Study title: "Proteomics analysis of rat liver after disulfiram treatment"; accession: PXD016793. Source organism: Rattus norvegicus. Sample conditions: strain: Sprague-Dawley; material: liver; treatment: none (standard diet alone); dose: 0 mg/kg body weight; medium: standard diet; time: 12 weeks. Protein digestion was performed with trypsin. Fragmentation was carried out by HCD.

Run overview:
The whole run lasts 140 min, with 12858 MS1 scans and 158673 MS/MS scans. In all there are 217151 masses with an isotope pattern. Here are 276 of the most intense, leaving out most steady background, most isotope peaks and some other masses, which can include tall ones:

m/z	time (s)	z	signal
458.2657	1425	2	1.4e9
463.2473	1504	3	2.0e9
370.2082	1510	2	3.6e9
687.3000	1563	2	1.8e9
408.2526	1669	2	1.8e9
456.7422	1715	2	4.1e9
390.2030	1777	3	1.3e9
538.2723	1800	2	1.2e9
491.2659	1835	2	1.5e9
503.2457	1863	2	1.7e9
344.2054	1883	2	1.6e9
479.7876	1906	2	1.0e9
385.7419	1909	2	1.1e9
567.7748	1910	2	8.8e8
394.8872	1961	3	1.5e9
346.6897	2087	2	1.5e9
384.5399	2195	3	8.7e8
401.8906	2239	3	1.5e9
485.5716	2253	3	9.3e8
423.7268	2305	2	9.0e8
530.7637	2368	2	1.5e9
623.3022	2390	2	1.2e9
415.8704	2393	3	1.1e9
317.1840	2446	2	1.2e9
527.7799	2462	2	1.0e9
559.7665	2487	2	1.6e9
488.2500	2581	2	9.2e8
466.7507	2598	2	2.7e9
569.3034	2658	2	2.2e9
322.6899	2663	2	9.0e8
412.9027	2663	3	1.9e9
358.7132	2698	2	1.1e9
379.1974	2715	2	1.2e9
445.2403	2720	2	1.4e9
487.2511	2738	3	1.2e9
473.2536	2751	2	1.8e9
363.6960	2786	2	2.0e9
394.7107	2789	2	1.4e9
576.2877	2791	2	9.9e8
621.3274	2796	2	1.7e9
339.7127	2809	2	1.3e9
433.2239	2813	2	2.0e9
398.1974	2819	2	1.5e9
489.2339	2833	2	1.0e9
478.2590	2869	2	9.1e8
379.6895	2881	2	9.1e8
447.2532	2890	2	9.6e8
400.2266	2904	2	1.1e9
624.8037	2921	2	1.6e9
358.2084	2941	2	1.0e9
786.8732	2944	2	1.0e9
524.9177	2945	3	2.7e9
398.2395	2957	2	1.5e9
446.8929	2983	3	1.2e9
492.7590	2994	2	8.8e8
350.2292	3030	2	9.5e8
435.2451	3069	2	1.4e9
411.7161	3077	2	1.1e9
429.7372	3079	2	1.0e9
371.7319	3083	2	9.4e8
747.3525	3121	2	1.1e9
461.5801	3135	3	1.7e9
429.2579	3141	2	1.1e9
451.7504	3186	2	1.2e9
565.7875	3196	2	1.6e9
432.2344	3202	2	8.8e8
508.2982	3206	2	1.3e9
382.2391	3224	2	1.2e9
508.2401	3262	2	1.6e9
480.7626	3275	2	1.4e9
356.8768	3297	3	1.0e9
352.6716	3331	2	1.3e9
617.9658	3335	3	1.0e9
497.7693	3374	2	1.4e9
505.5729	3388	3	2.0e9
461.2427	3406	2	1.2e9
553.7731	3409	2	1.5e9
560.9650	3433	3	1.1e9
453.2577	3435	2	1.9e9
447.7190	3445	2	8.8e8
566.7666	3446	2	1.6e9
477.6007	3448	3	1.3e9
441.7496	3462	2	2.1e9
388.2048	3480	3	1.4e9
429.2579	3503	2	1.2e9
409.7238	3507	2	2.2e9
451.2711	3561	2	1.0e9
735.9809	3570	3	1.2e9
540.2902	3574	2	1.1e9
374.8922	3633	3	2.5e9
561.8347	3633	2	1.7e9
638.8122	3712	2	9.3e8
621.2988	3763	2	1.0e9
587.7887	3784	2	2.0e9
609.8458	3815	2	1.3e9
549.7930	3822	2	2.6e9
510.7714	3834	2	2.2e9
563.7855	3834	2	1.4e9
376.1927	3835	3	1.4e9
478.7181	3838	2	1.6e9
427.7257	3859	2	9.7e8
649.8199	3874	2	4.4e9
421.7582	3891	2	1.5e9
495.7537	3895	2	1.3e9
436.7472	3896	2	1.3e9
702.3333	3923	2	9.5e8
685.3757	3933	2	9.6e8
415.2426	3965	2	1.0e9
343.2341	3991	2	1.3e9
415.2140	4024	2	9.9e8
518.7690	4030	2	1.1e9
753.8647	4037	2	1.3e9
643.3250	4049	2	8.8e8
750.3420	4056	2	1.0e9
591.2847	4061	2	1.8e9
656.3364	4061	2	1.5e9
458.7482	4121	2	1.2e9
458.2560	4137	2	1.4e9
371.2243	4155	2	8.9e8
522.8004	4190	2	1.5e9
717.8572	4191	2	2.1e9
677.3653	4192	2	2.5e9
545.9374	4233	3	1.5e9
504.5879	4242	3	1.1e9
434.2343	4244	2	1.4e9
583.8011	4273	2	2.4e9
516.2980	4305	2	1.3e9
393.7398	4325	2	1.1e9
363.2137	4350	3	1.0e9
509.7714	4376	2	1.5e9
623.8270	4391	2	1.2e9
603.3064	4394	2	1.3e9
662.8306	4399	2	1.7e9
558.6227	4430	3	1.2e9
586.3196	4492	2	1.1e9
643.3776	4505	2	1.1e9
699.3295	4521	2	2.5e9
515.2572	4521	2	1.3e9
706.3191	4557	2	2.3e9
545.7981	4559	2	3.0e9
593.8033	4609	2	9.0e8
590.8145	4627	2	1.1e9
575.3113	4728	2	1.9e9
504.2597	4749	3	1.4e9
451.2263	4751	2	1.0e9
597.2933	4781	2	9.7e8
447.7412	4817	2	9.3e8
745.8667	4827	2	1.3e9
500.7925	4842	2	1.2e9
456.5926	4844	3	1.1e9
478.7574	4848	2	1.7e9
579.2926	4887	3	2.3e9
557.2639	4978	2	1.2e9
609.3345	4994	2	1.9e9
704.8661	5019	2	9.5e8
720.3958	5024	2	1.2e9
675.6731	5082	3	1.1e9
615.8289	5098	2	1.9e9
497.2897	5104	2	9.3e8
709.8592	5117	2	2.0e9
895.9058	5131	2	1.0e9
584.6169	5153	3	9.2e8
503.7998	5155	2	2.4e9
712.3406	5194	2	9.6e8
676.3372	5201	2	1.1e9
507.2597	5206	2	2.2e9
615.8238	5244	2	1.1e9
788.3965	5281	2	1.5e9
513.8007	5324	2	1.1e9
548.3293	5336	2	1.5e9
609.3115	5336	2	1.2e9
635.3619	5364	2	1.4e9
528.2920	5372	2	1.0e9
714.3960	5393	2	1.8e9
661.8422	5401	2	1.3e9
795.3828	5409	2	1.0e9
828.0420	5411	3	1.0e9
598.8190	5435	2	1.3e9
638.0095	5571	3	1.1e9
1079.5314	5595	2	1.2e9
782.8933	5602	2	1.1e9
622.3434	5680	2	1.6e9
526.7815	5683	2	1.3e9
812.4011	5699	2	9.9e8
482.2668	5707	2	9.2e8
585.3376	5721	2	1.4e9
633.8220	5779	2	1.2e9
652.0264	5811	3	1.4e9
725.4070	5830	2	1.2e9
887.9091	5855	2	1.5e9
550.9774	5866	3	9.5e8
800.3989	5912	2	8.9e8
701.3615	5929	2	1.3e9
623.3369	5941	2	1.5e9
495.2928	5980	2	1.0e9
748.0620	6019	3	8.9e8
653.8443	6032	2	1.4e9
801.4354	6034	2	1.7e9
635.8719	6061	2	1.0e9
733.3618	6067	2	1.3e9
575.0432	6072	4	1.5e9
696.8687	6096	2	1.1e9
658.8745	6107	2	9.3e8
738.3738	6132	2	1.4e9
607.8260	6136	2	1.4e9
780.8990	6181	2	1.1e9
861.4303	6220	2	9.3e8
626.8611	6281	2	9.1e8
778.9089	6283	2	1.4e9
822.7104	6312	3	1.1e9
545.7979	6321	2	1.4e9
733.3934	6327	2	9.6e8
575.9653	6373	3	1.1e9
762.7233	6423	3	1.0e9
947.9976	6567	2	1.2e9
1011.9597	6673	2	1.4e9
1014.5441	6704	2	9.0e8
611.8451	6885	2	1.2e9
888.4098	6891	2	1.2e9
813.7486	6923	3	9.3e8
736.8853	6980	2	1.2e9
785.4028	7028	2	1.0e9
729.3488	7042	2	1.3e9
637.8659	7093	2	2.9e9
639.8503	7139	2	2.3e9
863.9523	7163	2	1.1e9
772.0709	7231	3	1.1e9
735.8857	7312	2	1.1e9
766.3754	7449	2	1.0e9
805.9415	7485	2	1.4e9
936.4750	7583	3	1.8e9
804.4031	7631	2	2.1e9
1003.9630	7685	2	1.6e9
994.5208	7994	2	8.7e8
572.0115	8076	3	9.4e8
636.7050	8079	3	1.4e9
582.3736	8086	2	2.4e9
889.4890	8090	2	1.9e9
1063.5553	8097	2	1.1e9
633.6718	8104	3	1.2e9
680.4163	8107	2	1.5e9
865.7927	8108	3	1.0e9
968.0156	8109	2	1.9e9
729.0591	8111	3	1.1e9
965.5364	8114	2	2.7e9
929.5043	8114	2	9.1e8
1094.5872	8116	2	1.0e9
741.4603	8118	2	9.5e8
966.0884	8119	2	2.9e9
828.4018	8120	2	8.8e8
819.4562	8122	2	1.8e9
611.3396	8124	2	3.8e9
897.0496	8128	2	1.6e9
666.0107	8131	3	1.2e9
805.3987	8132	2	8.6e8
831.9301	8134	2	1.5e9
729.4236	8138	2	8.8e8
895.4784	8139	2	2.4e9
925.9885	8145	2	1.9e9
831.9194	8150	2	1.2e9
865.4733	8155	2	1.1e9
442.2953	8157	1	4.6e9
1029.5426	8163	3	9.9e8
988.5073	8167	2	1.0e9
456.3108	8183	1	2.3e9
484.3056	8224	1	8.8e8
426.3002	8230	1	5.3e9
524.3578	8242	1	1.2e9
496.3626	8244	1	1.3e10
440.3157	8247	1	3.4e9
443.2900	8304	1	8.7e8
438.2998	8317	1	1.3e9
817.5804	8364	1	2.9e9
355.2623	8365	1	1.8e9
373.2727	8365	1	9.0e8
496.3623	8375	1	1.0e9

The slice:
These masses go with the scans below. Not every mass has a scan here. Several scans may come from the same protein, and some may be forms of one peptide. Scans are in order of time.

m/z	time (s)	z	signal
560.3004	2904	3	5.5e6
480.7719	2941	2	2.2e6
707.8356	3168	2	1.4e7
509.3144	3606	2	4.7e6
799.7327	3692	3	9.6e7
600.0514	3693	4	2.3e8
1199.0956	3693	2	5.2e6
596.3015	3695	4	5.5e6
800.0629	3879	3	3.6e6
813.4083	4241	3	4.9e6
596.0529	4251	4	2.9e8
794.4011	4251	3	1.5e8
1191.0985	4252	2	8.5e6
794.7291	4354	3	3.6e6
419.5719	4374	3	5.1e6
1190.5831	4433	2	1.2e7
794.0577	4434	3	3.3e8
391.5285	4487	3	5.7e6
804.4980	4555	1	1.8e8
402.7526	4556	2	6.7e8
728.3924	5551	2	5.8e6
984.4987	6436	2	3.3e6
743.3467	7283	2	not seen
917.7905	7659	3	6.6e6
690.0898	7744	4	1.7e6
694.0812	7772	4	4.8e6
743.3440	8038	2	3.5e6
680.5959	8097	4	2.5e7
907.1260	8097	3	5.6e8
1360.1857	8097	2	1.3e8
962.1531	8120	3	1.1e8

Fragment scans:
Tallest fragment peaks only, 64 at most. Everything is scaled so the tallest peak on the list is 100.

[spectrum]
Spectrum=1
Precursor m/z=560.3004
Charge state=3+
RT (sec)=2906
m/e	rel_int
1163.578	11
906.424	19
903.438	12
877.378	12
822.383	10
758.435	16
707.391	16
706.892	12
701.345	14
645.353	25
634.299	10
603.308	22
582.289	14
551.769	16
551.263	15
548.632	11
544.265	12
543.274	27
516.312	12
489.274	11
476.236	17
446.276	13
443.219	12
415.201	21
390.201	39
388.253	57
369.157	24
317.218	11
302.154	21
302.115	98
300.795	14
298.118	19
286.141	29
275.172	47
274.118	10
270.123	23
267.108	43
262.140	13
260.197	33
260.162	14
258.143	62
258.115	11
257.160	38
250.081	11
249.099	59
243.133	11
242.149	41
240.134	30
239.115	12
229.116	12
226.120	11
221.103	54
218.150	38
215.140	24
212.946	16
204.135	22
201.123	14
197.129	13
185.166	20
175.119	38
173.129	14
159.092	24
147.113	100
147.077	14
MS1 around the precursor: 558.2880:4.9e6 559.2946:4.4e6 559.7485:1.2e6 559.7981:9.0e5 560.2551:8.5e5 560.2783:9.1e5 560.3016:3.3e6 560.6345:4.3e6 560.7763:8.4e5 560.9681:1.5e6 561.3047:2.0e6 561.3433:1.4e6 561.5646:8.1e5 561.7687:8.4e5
Sequence: EHARPQTTLEQLQK
How sure: 99%
From: a variant or close relative of 3-ketoacyl-CoA thiolase, mitochondrial (Acaa2, P13437)
Peak annotations: 147.113 (y1); 239.115 (a2); 249.099 (b2-18); 257.160 (y2-18); 258.143 (y2-17); 267.108 (b2); 275.172 (y2); 388.253 (y3); 476.236 (b4-18); 516.312 (y4); 582.289 (b10^2); 645.353 (y5); 701.345 (b6-18); 706.892 (y12^2); 707.391 (y12^2+i); 758.435 (y6); 903.438 (b8-18); 1163.578 (b10)

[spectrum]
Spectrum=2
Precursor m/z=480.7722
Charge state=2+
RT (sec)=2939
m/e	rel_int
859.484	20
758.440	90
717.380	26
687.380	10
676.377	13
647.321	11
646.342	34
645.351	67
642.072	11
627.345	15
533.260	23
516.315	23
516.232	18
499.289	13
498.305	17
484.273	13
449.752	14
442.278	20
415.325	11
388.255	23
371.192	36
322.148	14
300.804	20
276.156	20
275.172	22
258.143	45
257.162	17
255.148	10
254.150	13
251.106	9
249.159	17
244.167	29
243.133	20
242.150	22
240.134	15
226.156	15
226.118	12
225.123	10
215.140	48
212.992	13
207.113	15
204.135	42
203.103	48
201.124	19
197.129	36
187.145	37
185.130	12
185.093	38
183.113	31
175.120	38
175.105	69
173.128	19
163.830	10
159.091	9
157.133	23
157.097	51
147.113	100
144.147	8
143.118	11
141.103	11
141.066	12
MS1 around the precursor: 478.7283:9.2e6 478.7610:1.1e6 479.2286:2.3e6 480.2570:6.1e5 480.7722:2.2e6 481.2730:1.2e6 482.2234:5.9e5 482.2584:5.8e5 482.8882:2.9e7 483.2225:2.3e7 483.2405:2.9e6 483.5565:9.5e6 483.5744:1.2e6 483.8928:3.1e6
Against scan 1, the neutral mass is about 718.35 Da lighter. Shared peaks include that scan's y1, y2, y3, y4, y5 and y6.
Sequence: TTLEQLQK
How sure: 99%
From: a variant or close relative of 3-ketoacyl-CoA thiolase, mitochondrial (Acaa2, P13437)
Peak annotations: 147.113 (y1); 175.105 (a2); 185.093 (b2-18); 203.103 (b2); 257.162 (y2-18); 258.143 (y2-17); 275.172 (y2); 371.192 (LEQ internal); 388.255 (y3); 484.273 (LEQL internal); 498.305 (y4-18); 499.289 (y4-17); 516.315 (y4); 627.345 (y5-18); 645.351 (y5); 758.440 (y6); 859.484 (y7)

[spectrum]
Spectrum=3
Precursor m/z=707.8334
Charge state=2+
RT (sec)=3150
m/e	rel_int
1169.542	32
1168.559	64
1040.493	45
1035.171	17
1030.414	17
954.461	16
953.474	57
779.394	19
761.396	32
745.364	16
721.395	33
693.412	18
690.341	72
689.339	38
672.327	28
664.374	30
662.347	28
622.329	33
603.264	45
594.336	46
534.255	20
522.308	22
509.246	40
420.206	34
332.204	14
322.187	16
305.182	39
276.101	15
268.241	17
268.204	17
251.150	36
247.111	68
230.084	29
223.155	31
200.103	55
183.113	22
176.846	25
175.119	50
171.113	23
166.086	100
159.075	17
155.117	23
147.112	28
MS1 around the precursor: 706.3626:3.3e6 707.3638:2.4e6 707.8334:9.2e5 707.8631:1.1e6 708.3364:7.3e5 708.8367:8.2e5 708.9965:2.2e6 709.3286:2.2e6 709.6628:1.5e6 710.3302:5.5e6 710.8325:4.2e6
Sequence: VM(ox)QSSSDAAYLAR
How sure: 99%
From: 3-ketoacyl-CoA thiolase, mitochondrial (Acaa2, P13437)
Peak annotations: 175.119 (y1); 183.113 (b2-64); 247.111 (b2); 522.308 (y4); 664.374 (y6); 761.396 (y7-18); 779.394 (y7); 953.474 (y9); 1040.493 (y10); 1168.559 (y11)

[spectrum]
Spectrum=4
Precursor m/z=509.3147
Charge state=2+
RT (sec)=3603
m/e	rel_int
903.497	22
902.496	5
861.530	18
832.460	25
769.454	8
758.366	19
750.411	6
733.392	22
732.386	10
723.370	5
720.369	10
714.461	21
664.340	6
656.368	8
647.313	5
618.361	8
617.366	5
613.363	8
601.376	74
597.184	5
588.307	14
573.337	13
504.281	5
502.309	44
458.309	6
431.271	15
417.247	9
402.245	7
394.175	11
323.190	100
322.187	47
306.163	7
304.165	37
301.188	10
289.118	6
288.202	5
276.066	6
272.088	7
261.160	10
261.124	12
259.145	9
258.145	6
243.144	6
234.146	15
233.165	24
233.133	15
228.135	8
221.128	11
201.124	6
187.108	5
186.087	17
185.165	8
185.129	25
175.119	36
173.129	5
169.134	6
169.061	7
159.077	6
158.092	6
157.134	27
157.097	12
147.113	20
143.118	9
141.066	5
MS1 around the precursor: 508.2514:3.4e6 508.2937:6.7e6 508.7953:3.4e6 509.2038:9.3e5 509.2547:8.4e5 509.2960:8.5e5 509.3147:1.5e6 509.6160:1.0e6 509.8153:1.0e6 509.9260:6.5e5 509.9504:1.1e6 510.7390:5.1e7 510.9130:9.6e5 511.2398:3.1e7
Sequence: GVFIVAAK(cam)R
How sure: 70%
Competing matches: another sequence or form (prob. 30%)
From: 3-ketoacyl-CoA thiolase, mitochondrial (Acaa2, P13437), if the peptide is right
Peak annotations: 157.097 (b2); 158.092 (y1-17); 175.119 (y1); 243.144 (y4-17^2); 304.165 (b3); 417.247 (b4); 431.271 (y3); 502.309 (y4); 601.376 (y5); 714.461 (y6); 861.530 (y7)

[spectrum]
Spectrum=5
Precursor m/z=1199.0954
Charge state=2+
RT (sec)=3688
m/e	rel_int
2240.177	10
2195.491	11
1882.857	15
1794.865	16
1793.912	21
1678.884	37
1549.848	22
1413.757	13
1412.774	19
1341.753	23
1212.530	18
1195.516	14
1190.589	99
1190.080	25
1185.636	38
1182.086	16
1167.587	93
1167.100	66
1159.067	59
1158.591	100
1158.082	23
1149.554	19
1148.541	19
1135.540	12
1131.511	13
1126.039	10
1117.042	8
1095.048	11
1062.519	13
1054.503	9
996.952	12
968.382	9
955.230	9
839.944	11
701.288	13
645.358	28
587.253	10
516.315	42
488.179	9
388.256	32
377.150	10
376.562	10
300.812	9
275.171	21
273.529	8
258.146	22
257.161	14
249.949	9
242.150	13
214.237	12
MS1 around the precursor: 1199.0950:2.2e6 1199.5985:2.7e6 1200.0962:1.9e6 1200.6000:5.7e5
Against scan 1, this peptide measures about 718.30 Da heavier. The peaks in common include scan 1's y2, y3, y4 and y5.
Sequence: QTM(ox)QVDEHARPQTTLEQLQK
How sure: 99%
From: a variant or close relative of 3-ketoacyl-CoA thiolase, mitochondrial (Acaa2, P13437)
Peak annotations: 242.150 (QL internal); 257.161 (y2-18); 258.146 (y2-17); 275.171 (y2); 377.150 (b3); 388.256 (y3); 488.179 (b4-17); 516.315 (y4); 587.253 (b5-17); 645.358 (y5); 701.288 (b6-18); 839.944 (y14^2); 968.382 (b8-17); 996.952 (b17-17^2); 1117.042 (b19-18^2); 1126.039 (b19^2); 1148.541 (b10-64); 1167.100 (precursor-64^2); 1185.636 (y10); 1190.080 (precursor-18^2); 1190.589 (precursor-17^2); 1195.516 (b10-17); 1212.530 (b10); 1341.753 (y11); 1412.774 (y12); 1549.848 (y13); 1678.884 (y14); 1793.912 (y15)

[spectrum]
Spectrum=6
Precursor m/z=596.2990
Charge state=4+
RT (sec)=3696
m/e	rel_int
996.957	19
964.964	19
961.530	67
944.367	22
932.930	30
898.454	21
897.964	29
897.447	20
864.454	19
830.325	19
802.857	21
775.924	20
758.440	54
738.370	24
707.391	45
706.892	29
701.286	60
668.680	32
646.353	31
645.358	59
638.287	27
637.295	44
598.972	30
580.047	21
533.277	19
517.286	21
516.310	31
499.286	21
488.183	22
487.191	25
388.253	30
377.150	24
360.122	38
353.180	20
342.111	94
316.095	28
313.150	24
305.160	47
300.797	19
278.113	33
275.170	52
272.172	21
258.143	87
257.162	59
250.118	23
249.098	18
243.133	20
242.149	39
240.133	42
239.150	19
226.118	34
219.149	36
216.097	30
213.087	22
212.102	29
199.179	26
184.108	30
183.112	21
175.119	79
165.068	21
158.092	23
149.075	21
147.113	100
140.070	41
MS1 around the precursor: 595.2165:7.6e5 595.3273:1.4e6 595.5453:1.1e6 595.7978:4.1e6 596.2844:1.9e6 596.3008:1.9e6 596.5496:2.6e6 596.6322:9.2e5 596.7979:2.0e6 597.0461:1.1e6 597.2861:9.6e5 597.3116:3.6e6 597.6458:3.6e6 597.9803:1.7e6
Compared with scan 5, the neutral mass is about 15.01 Da lighter. Recurring here: scan 5's y2, y3, y4 and y5.
Sequence: QTMQVDEHARPQ(deam)TTLEQLQK
How sure: 65%
Competing matches: another sequence or form (prob. 35%)
From: a variant or close relative of 3-ketoacyl-CoA thiolase, mitochondrial (Acaa2, P13437), if the peptide is right
Peak annotations: 147.113 (y1); 212.102 (b2-18); 213.087 (b2-17); 257.162 (y2-18); 258.143 (y2-17); 275.170 (y2); 388.253 (y3); 499.286 (y4-17); 516.310 (y4); 598.972 (y15^3); 638.287 (b11-18^2); 645.358 (y5); 707.391 (y12^2); 758.440 (y6); 775.924 (y13^2); 897.964 (y15^2)

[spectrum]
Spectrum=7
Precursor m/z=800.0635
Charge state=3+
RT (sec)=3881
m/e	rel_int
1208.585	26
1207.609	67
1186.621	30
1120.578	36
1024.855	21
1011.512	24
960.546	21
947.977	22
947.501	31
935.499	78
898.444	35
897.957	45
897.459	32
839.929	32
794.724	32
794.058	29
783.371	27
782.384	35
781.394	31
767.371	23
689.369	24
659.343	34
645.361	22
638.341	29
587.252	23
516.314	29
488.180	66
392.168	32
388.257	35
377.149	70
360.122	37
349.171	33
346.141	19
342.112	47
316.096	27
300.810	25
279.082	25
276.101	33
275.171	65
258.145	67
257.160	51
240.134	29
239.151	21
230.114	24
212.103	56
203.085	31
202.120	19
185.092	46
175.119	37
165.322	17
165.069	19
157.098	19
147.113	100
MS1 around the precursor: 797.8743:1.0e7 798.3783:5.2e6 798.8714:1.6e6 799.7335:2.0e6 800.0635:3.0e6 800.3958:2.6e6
Compared with scan 5, the neutral mass is about 0.99 Da heavier. Recurring here: scan 5's b3, y2, y3, y4 and y5. Shifted by that mass: that scan's y10 to 1186.621.
Sequence: QTM(ox)QVDEHARPQ(deam)TTLEQLQK
How sure: 90%
From: a variant or close relative of 3-ketoacyl-CoA thiolase, mitochondrial (Acaa2, P13437)
Peak annotations: 147.113 (y1); 202.120 (a2); 212.103 (b2-18); 230.114 (b2); 257.160 (y2-18); 258.145 (y2-17); 275.171 (y2); 276.101 (M(ox)Q internal); 360.122 (b3-17); 377.149 (b3); 388.257 (y3); 488.180 (b4-17); 516.314 (y4); 587.252 (b5-17); 645.361 (y5); 794.058 (precursor-18^3); 897.957 (y15^2); 947.501 (y16^2); 960.546 (y8); 1011.512 (y17^2); 1186.621 (y10)

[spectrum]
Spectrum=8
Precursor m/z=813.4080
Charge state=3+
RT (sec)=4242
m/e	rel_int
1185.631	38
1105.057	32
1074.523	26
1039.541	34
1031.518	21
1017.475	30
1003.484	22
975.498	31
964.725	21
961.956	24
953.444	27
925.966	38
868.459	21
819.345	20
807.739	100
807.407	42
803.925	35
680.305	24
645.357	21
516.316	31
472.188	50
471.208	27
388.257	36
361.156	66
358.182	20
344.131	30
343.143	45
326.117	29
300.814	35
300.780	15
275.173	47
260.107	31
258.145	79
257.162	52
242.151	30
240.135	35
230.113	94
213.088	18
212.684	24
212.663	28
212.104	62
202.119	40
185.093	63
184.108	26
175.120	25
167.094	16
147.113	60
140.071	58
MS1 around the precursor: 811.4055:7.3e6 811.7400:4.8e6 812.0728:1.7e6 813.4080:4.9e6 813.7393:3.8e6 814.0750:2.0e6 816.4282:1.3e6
Against scan 5, the neutral mass is about 41.03 Da heavier. Shared peaks include that scan's y2, y3, y4, y5 and y10.
Sequence: QTMQVDEH(cam)ARPQTTLEQLQK
How sure: 70%
Competing matches: another sequence or form (prob. 30%)
From: a variant or close relative of 3-ketoacyl-CoA thiolase, mitochondrial (Acaa2, P13437), if the peptide is right
Peak annotations: 147.113 (y1); 202.119 (a2); 212.104 (b2-18); 213.088 (b2-17); 230.113 (b2); 242.151 (QL internal); 257.162 (y2-18); 258.145 (y2-17); 260.107 (MQ internal); 275.173 (y2); 343.143 (b3-18); 344.131 (b3-17); 361.156 (b3); 388.257 (y3); 471.208 (b4-18); 472.188 (b4-17); 516.316 (y4); 645.357 (y5); 803.925 (y13^2); 807.407 (precursor-18^3); 807.739 (precursor-17^3); 868.459 (y14^2); 925.966 (y15^2); 953.444 (b16-17^2); 961.956 (b16^2); 975.498 (y16^2); 1017.475 (b17-17^2); 1039.541 (y17^2); 1105.057 (y18^2); 1185.631 (y10)

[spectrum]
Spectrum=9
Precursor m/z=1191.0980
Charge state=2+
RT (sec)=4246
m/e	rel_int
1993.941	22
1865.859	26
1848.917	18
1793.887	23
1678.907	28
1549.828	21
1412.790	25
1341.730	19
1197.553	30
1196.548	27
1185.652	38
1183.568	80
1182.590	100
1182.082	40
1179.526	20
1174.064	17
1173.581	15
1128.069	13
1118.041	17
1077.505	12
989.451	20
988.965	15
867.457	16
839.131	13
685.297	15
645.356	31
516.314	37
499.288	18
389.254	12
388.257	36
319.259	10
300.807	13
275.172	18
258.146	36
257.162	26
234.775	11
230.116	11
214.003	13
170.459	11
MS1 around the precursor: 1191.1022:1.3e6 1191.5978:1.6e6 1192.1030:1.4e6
Against scan 5, this peptide measures about 15.99 Da lighter. The peaks in common include scan 5's y4, y5, y10, y11, y12, y13, y14 and y15. Moved by the same mass, divided by the ion's charge: that scan's b10 to 1196.548, b19^2 to 1118.041.
Sequence: QTMQVDEHARPQTTLEQLQK
How sure: 99%
From: a variant or close relative of 3-ketoacyl-CoA thiolase, mitochondrial (Acaa2, P13437)
Peak annotations: 230.116 (b2); 257.162 (y2-18); 258.146 (y2-17); 275.172 (y2); 388.257 (y3); 499.288 (y4-17); 516.314 (y4); 645.356 (y5); 685.297 (b6-18); 988.965 (b17-17^2); 1118.041 (b19^2); 1179.526 (b10-17); 1182.082 (precursor-18^2); 1182.590 (precursor-17^2); 1185.652 (y10); 1196.548 (b10); 1197.553 (b10+i); 1341.730 (y11); 1412.790 (y12); 1549.828 (y13); 1678.907 (y14); 1793.887 (y15); 1865.859 (b16); 1993.941 (b17)

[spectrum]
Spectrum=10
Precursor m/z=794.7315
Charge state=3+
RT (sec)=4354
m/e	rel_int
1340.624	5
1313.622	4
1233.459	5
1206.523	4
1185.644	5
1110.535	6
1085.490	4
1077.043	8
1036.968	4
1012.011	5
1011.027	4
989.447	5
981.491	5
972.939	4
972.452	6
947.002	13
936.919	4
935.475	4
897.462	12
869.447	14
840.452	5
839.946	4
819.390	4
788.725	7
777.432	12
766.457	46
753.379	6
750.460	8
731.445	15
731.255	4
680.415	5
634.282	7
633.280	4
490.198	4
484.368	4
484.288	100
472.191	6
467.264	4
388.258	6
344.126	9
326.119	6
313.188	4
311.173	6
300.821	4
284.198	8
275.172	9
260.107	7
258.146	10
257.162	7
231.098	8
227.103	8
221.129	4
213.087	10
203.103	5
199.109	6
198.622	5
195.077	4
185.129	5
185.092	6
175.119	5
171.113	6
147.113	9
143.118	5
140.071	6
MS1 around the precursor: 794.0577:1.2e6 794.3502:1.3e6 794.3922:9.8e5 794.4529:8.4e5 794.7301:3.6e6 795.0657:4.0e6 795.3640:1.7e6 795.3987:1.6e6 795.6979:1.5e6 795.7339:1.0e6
Relative to scan 9, this peptide measures about 0.99 Da heavier. Recurring here: scan 9's y2, y3 and y10.
Sequence: Q(deam)TMQVDEHARPQTTLEQLQK
How sure: 90%
From: a variant or close relative of 3-ketoacyl-CoA thiolase, mitochondrial (Acaa2, P13437)
Peak annotations: 147.113 (y1); 203.103 (a2); 213.087 (b2-18); 231.098 (b2); 257.162 (y2-18); 258.146 (y2-17); 275.172 (y2); 344.126 (b3-18); 388.258 (y3); 472.191 (b4-18); 490.198 (b4); 788.725 (precursor-18^3); 839.946 (y14^2); 840.452 (y14^2+i); 897.462 (y15^2); 947.002 (y16^2); 989.447 (b17-17^2); 1011.027 (y17^2); 1185.644 (y10)

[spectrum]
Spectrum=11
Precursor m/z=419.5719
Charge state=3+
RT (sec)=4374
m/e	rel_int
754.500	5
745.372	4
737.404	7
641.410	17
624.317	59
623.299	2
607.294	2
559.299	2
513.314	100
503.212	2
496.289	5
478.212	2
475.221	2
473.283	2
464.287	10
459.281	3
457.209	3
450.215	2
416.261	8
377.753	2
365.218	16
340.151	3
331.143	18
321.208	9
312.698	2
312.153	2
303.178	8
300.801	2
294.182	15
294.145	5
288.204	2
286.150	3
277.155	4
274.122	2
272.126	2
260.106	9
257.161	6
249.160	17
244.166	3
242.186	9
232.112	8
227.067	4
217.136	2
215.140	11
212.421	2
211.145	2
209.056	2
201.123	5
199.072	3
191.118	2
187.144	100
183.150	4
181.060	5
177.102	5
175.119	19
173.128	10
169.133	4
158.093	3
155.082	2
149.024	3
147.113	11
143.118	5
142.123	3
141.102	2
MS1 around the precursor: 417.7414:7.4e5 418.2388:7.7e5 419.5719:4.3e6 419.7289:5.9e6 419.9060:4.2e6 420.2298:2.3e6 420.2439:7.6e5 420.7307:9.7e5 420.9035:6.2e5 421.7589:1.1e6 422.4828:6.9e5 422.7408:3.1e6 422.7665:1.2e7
Sequence: (pyro)-EDLYLKPIQR
How sure: 70%
Competing matches: another sequence or form (prob. 30%)
From: Elongation factor 2 (Eef2, P05197), if the peptide is right
Peak annotations: 158.093 (y1-17); 175.119 (y1); 199.072 (a2); 209.056 (b2-18); 227.067 (b2); 257.161 (y4^2); 286.150 (y2-17); 303.178 (y2); 312.153 (a3); 312.698 (y5-17^2); 321.208 (y5^2); 340.151 (b3); 377.753 (y6^2); 416.261 (y3); 459.281 (y7^2); 475.221 (a4); 496.289 (y4-17); 503.212 (b4); 513.314 (y4); 641.410 (y5); 754.500 (y6)

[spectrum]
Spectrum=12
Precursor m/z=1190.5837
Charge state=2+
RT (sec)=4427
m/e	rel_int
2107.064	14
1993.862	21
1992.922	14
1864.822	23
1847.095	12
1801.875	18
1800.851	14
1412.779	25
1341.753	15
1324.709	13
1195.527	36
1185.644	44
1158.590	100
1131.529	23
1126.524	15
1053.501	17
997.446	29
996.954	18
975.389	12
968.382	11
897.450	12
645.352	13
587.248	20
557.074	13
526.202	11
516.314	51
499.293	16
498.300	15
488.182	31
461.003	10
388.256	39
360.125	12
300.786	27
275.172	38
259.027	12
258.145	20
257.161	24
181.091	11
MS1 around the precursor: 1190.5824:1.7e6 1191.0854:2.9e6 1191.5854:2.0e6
Compared with scan 5, this peptide measures about 17.02 Da lighter. The peaks in common include scan 5's y2, y3, y4, y5, y10, y11 and y12. Moved by the same mass: that scan's b3 to 360.125, b10 to 1195.527.
Sequence: (pyro)-QTM(ox)QVDEHARPQTTLEQLQK
How sure: 99%
From: a variant or close relative of 3-ketoacyl-CoA thiolase, mitochondrial (Acaa2, P13437)
Peak annotations: 257.161 (y2-18); 258.145 (y2-17); 275.172 (y2); 360.125 (b3); 388.256 (y3); 488.182 (b4); 498.300 (y4-18); 499.293 (y4-17); 516.314 (y4); 587.248 (b5); 645.352 (y5); 897.450 (y15^2); 968.382 (b8); 996.954 (b17^2); 1053.501 (b18^2); 1158.590 (precursor-64^2); 1185.644 (y10); 1195.527 (b10); 1324.709 (y11-17); 1341.753 (y11); 1412.779 (y12); 1800.851 (b16-64); 1864.822 (b16); 1992.922 (b17)

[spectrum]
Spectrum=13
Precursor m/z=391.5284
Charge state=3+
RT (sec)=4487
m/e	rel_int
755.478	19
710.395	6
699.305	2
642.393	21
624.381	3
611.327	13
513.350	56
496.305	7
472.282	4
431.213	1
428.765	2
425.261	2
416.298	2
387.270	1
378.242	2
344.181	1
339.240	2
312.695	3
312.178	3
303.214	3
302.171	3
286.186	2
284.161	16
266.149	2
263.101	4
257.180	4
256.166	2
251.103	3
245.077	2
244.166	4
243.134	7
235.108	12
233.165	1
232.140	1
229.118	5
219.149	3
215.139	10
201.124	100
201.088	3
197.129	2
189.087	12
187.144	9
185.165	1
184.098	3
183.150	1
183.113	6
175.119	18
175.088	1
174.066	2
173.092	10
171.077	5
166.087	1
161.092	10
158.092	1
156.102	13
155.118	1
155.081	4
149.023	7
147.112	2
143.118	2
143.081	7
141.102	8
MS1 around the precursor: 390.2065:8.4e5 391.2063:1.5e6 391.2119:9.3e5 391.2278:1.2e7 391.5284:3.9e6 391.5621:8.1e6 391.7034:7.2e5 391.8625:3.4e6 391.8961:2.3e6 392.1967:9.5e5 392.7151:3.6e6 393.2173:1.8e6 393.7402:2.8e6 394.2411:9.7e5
Sequence: AEDFVDALHR
How sure: 90%
From: Far upstream element binding protein 3 (Fubp3, G3V829)
Peak annotations: 158.092 (y1-17); 173.092 (a2); 175.119 (y1); 201.088 (b2); 312.178 (y2); 425.261 (y3); 496.305 (y4); 611.327 (y5); 710.395 (y6)
Likely interfering peptide: DISTLEPLKR (3+, m/z 391.23): 229.118 (b2); 303.214 (y2); 416.298 (y3); 513.350 (y4); 642.393 (y5); 755.478 (y6)

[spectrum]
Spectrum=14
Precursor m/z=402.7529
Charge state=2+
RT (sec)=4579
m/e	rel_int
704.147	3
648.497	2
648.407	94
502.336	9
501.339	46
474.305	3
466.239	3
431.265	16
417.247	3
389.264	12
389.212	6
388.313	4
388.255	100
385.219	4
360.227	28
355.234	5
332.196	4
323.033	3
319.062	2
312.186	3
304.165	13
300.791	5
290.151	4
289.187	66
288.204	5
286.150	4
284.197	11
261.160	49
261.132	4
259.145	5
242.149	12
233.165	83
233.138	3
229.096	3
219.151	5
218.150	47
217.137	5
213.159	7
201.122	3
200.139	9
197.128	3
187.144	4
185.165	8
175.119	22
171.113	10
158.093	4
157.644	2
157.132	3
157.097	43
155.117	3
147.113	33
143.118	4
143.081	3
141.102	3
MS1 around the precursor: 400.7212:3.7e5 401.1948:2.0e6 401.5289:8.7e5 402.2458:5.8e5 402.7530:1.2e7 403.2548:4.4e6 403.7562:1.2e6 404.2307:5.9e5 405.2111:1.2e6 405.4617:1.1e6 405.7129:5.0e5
Sequence: GVFIVAAK
How sure: 99%
From: 3-ketoacyl-CoA thiolase, mitochondrial (Acaa2, P13437)
Peak annotations: 143.081 (AA internal); 143.118 (VA-28 internal); 147.113 (y1); 157.097 (b2); 171.113 (VA internal); 185.165 (IV-28 internal); 200.139 (y2-18); 201.122 (y2-17); 213.159 (IV internal); 218.150 (y2); 233.165 (FI-28 internal); 242.149 (VAA internal); 261.160 (FI internal); 284.197 (IVA internal); 289.187 (y3); 304.165 (b3); 355.234 (IVAA internal); 360.227 (VFI internal); 388.255 (y4); 417.247 (b4); 431.265 (FIVA internal); 501.339 (y5); 648.407 (y6)

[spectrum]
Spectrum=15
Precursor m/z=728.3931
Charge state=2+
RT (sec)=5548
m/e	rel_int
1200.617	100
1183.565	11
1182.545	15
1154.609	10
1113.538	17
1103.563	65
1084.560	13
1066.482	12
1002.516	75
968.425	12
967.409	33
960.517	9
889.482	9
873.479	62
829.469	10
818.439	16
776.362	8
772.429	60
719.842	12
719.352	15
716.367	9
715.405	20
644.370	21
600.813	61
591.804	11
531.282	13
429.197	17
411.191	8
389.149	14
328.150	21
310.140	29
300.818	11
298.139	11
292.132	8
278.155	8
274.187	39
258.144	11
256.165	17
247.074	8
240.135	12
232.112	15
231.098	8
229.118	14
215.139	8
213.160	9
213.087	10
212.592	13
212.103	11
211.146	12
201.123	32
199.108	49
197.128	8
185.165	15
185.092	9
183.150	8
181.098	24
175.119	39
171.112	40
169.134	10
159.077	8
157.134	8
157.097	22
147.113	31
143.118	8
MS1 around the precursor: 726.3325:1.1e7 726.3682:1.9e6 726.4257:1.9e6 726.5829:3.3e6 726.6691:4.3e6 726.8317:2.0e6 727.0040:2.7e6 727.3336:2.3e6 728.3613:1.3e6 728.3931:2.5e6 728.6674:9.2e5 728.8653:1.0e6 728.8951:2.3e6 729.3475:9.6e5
Sequence: VGVPTETGALT(fo)LNR
How sure: 85%
Competing matches: another sequence or form (prob. 15%)
From: 3-ketoacyl-CoA thiolase, mitochondrial (Acaa2, P13437)
Peak annotations: 157.097 (b2); 159.077 (TG internal); 169.134 (VP-28 internal); 171.112 (PT-28 internal); 175.119 (y1); 181.098 (PT-18 internal); 197.128 (VP internal); 199.108 (PT internal); 213.087 (TE-18 internal); 231.098 (TE internal); 256.165 (b3); 310.140 (PTE-18 internal); 328.150 (PTE internal); 429.197 (PTET internal); 531.282 (y4); 591.804 (y11-18^2); 600.813 (y11^2); 644.370 (y5); 715.405 (y6); 772.429 (y7); 873.479 (y8); 1002.516 (y9); 1103.563 (y10); 1200.617 (y11)

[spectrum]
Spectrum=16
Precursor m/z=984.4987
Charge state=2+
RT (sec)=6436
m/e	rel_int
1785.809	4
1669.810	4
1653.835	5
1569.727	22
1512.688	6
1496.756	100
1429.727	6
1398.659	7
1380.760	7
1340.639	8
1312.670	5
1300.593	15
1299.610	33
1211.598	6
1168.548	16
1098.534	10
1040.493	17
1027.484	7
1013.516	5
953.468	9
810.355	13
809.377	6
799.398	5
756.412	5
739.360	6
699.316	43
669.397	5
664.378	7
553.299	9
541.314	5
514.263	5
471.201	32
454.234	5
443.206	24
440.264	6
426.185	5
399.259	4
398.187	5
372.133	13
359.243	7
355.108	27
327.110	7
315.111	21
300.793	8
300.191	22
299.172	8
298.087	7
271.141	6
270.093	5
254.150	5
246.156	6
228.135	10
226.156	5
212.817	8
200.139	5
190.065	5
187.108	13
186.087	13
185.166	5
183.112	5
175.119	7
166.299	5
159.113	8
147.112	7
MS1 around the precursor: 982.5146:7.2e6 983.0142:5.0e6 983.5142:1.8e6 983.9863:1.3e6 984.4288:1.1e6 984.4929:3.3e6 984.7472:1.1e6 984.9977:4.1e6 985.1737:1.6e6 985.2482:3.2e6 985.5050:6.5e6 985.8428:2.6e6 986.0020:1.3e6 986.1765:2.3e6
Compared with scan 3, the neutral mass is about 553.33 Da heavier. The peaks in common include that scan's y1, y6, y9, y10 and y11.
Sequence: SVIVGNVMQSSSDAAYLAR
How sure: 99%
From: 3-ketoacyl-CoA thiolase, mitochondrial (Acaa2, P13437)
Peak annotations: 159.113 (a2); 175.119 (y1); 187.108 (b2); 246.156 (y2); 271.141 (VGN internal); 300.191 (b3); 359.243 (y3); 399.259 (b4); 553.299 (b6-17); 664.378 (y6); 669.397 (b7); 953.468 (y9); 1040.493 (y10); 1168.548 (y11); 1299.610 (y12); 1398.659 (y13); 1512.688 (y14); 1569.727 (y15)

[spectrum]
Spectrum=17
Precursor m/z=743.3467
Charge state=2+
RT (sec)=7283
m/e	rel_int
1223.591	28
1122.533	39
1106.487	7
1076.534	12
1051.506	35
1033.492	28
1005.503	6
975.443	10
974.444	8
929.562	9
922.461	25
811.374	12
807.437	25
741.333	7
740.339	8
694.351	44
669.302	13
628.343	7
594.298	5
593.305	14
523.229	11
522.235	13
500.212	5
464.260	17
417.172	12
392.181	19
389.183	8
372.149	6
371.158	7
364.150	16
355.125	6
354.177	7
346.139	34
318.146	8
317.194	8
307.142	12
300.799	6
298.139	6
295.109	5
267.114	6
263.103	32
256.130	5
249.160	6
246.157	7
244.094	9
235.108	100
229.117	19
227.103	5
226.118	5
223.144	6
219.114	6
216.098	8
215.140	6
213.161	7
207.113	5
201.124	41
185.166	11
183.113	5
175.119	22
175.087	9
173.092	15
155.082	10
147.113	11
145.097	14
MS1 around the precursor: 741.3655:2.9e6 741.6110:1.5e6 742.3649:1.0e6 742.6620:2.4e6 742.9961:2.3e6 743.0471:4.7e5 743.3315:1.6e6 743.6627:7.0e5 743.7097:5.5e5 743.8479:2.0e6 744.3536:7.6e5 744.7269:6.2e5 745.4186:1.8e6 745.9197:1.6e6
Sequence: DFTAT(fo)DLTEFAAR
How sure: 90%
From: 3-ketoacyl-CoA thiolase, mitochondrial (Acaa2, P13437)
Peak annotations: 145.097 (TA-28 internal); 155.082 (TA-18 internal); 173.092 (TA internal); 175.119 (y1); 201.124 (DL-28 internal); 215.140 (LT internal); 219.114 (FA internal); 229.117 (DL internal); 235.108 (a2); 246.157 (y2); 263.103 (b2); 317.194 (y3); 346.139 (b3-18); 364.150 (b3); 417.172 (b4-18); 464.260 (y4); 593.305 (y5); 694.351 (y6); 807.437 (y7); 922.461 (y8); 1033.492 (y9-18); 1051.506 (y9); 1122.533 (y10); 1223.591 (y11)

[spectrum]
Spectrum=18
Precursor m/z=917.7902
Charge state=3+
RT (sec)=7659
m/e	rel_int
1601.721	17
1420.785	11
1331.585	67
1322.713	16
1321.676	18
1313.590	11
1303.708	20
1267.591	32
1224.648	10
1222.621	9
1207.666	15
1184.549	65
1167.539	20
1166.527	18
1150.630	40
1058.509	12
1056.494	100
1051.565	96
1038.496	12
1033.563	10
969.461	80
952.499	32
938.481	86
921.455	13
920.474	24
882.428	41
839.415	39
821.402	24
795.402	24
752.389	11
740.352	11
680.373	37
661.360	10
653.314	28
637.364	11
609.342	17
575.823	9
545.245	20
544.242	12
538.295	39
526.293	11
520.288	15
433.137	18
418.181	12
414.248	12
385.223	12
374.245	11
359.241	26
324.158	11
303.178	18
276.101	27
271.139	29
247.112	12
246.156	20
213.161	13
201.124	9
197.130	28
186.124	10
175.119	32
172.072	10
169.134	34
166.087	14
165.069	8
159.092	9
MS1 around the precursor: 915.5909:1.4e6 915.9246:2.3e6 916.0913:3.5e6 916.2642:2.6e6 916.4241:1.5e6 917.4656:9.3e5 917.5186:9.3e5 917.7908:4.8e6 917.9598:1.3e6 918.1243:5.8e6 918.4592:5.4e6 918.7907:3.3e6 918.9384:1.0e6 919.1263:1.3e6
Compared with scan 16, the neutral mass is about 783.37 Da heavier. The peaks in common include scan 16's y1, y2 and y3.
Sequence: VPPETIDSVIVGNVM(diox)QSSSDAAYLAR
How sure: 75%
Competing matches: PVPETIDSVIVGNVM(diox)QSSSDAAYLAR (prob. 5%); another sequence or form (prob. 20%)
The order of two neighbouring residues is in doubt.
From: 3-ketoacyl-CoA thiolase, mitochondrial (Acaa2, P13437), if the peptide is right
Peak annotations under the best match: 169.134 (a2); 172.072 (GN internal); 175.119 (y1); 197.130 (b2); 213.161 (VI internal); 246.156 (y2); 271.139 (VGN internal); 324.158 (PPE internal); 359.241 (y3); 637.364 (b6); 653.314 (PPETID internal); 752.389 (b7); 821.402 (b8-18); 839.415 (b8); 920.474 (b9-18); 938.481 (b9); 1033.563 (b10-18); 1051.565 (b10); 1150.630 (b11); 1207.666 (b12); 1303.708 (b13-18); 1313.590 (y12-18); 1321.676 (b13); 1331.585 (y12); 1420.785 (b14); 1601.721 (y15)

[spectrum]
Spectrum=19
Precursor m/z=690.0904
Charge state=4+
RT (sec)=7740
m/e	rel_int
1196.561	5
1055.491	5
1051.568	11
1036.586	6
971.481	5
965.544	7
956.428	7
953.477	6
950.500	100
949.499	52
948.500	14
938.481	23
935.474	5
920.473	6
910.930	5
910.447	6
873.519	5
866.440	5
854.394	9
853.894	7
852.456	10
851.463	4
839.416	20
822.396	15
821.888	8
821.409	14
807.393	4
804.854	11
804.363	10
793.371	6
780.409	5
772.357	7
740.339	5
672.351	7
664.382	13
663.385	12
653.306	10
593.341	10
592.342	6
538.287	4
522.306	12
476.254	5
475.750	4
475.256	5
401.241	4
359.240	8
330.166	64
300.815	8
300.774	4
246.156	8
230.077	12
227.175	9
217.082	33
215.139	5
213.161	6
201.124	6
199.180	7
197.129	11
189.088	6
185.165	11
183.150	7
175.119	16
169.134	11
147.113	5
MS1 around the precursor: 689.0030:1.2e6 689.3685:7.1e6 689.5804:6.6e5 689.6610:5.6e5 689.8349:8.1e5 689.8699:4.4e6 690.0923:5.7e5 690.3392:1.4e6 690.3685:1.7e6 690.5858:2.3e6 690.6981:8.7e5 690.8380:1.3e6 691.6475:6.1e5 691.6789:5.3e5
Sequence: unidentified

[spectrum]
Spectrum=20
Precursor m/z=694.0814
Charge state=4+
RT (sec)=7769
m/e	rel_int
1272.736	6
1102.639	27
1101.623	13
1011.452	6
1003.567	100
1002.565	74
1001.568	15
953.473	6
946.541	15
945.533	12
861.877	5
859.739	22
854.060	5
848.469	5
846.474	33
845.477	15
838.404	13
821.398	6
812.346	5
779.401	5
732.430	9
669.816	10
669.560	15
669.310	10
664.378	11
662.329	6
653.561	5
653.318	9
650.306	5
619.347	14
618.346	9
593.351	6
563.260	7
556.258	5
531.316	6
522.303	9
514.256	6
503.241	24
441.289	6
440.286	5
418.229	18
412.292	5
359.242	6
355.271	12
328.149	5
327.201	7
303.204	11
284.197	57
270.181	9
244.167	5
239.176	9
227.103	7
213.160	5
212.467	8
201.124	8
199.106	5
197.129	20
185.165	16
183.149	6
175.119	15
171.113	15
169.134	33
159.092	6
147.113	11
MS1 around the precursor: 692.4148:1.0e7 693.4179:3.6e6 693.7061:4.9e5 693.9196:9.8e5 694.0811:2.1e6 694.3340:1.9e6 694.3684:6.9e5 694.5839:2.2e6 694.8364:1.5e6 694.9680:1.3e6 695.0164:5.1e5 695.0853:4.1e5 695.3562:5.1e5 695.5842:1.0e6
Sequence: unknown

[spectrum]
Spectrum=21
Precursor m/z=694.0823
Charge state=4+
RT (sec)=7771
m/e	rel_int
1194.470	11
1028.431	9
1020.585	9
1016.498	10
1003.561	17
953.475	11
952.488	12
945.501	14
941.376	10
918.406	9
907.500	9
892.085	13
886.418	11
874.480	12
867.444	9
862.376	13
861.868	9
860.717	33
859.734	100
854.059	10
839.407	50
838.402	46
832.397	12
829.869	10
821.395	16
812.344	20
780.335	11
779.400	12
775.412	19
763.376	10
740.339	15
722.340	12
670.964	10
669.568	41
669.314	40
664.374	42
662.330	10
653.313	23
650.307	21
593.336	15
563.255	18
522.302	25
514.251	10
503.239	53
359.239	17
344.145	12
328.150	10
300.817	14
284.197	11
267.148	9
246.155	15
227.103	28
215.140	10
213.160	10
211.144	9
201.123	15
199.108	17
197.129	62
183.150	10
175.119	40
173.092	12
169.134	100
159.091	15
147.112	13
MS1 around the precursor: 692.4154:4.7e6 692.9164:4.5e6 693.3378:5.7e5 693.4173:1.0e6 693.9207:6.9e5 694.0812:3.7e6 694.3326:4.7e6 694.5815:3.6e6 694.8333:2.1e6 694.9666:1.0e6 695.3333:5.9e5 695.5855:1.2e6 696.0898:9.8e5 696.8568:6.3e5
Sequence: unknown

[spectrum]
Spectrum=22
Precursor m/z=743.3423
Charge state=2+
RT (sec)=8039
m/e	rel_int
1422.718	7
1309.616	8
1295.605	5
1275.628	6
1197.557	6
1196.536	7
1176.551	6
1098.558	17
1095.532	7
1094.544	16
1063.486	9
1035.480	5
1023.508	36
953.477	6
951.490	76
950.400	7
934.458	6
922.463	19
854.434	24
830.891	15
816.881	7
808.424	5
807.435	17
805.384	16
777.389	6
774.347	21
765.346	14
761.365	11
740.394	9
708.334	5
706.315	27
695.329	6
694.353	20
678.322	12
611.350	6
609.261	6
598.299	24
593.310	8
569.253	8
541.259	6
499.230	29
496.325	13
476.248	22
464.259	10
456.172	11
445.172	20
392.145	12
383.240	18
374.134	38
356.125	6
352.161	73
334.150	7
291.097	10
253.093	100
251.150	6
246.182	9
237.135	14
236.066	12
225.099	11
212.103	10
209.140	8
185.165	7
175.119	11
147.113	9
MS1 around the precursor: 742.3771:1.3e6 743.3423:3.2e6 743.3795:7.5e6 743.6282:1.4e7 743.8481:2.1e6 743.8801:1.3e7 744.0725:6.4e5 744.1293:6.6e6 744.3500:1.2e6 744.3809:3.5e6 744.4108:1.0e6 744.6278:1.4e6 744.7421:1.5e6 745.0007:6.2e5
The same precursor as scan 17, but 13 min later. A modification may sit on another residue here, which would move the fragments between the two sites. Shared peaks include that scan's y1, y4, y5, y6, y7 and y8.
Sequence: (fo)-DFTATDLTEFAAR
How sure: 85%
Competing matches: another sequence or form (prob. 15%)
From: 3-ketoacyl-CoA thiolase, mitochondrial (Acaa2, P13437)
Peak annotations: 175.119 (y1); 291.097 (b2); 374.134 (b3-18); 392.145 (b3); 445.172 (b4-18); 464.259 (y4); 593.310 (y5); 598.299 (y11^2); 694.353 (y6); 807.435 (y7); 922.463 (y8); 1023.508 (y9); 1094.544 (y10)

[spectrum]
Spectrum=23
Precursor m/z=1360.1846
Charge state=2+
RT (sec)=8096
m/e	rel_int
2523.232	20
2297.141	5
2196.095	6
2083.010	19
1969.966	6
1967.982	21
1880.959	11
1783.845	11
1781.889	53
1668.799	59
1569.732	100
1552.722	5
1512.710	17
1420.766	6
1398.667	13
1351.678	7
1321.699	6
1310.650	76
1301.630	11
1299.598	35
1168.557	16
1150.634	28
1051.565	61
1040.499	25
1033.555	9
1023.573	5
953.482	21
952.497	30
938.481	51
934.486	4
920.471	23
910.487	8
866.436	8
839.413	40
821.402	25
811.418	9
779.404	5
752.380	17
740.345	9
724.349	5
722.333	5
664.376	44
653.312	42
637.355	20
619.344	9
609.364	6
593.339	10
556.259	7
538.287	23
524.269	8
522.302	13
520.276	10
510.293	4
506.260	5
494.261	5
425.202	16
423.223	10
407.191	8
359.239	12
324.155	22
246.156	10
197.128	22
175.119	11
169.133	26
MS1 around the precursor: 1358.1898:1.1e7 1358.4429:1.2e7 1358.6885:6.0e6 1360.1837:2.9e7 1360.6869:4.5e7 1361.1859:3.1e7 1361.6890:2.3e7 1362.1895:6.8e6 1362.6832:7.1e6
Relative to scan 16, this peptide measures about 751.37 Da heavier. Recurring here: that scan's y3, y6, y10, y11, y12, y13, y14 and y15. Shifted by that mass: scan 16's b2 to 938.481 (b9 here), b3 to 1051.565 (b10 here), b4 to 1150.634 (b11 here), b7 to 1420.766 (b14 here).
Sequence: VPPETIDSVIVGNVMQSSSDAAYLAR
How sure: 99%
From: 3-ketoacyl-CoA thiolase, mitochondrial (Acaa2, P13437)
Peak annotations: 169.133 (a2); 175.119 (y1); 197.128 (b2); 246.156 (y2); 324.155 (PPE internal); 359.239 (y3); 423.223 (b4); 425.202 (PPET internal); 506.260 (b5-18); 522.302 (y4); 524.269 (b5); 538.287 (PPETI internal); 556.259 (PETID internal); 593.339 (y5); 609.364 (a6); 619.344 (b6-18); 637.355 (b6); 653.312 (PPETID internal); 664.376 (y6); 752.380 (b7); 779.404 (y7); 811.418 (a8); 821.402 (b8-18); 839.413 (b8); 866.436 (y8); 910.487 (a9); 920.471 (b9-18); 938.481 (b9); 1023.573 (a10); 1033.555 (b10-18); 1040.499 (y10); 1051.565 (b10); 1150.634 (b11); 1168.557 (y11); 1299.598 (y12); 1310.650 (y25^2); 1321.699 (b13); 1351.678 (precursor-17^2); 1398.667 (y13); 1420.766 (b14); 1512.710 (y14); 1569.732 (y15); 1668.799 (y16); 1781.889 (y17); 1880.959 (y18); 1967.982 (y19); 2083.010 (y20); 2196.095 (y21); 2297.141 (y22); 2523.232 (y24)

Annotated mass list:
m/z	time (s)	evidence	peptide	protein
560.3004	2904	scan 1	EHARPQTTLEQLQK	a variant or close relative of Acaa2
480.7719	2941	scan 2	TTLEQLQK	a variant or close relative of Acaa2
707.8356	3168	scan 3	VM(ox)QSSSDAAYLAR	Acaa2
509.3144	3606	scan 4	GVFIVAAK(cam)R (uncertain)	Acaa2, if the peptide is right
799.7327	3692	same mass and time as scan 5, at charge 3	QTM(ox)QVDEHARPQTTLEQLQK	a variant or close relative of Acaa2
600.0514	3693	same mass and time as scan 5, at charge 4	QTM(ox)QVDEHARPQTTLEQLQK	a variant or close relative of Acaa2
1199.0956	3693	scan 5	QTM(ox)QVDEHARPQTTLEQLQK	a variant or close relative of Acaa2
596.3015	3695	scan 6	QTMQVDEHARPQ(deam)TTLEQLQK (uncertain)	a variant or close relative of Acaa2, if the peptide is right
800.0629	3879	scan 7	QTM(ox)QVDEHARPQ(deam)TTLEQLQK	a variant or close relative of Acaa2
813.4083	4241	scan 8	QTMQVDEH(cam)ARPQTTLEQLQK (uncertain)	a variant or close relative of Acaa2, if the peptide is right
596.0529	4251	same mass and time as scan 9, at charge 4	QTMQVDEHARPQTTLEQLQK	a variant or close relative of Acaa2
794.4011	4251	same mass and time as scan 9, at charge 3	QTMQVDEHARPQTTLEQLQK	a variant or close relative of Acaa2
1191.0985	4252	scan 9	QTMQVDEHARPQTTLEQLQK	a variant or close relative of Acaa2
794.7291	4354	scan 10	Q(deam)TMQVDEHARPQTTLEQLQK	a variant or close relative of Acaa2
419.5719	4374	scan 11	(pyro)-EDLYLKPIQR (uncertain)	Eef2, if the peptide is right
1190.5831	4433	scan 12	(pyro)-QTM(ox)QVDEHARPQTTLEQLQK	a variant or close relative of Acaa2
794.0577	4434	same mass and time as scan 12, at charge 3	(pyro)-QTM(ox)QVDEHARPQTTLEQLQK	a variant or close relative of Acaa2
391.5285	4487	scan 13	AEDFVDALHR	Fubp3
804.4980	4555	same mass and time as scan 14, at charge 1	GVFIVAAK	Acaa2
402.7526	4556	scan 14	GVFIVAAK	Acaa2
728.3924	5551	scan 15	VGVPTETGALT(fo)LNR	Acaa2
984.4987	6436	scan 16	SVIVGNVMQSSSDAAYLAR	Acaa2
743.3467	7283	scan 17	DFTAT(fo)DLTEFAAR	Acaa2
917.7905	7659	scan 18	VPPETIDSVIVGNVM(diox)QSSSDAAYLAR (uncertain)	Acaa2, if the peptide is right
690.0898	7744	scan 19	not assigned	-
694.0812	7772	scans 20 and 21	not assigned	-
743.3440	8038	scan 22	(fo)-DFTATDLTEFAAR	Acaa2
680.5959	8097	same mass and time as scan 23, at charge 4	VPPETIDSVIVGNVMQSSSDAAYLAR	Acaa2
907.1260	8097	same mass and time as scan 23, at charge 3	VPPETIDSVIVGNVMQSSSDAAYLAR	Acaa2
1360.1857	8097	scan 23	VPPETIDSVIVGNVMQSSSDAAYLAR	Acaa2
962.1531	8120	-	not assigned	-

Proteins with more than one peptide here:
- Scans 1, 2, 3, 5, 7, 9, 10, 12, 14, 15, 16, 17, 22 and 23: 9 peptides of 3-ketoacyl-CoA thiolase, mitochondrial (Acaa2, P13437) or of its close relatives. Scans 4, 6, 8 and 18 may belong here too.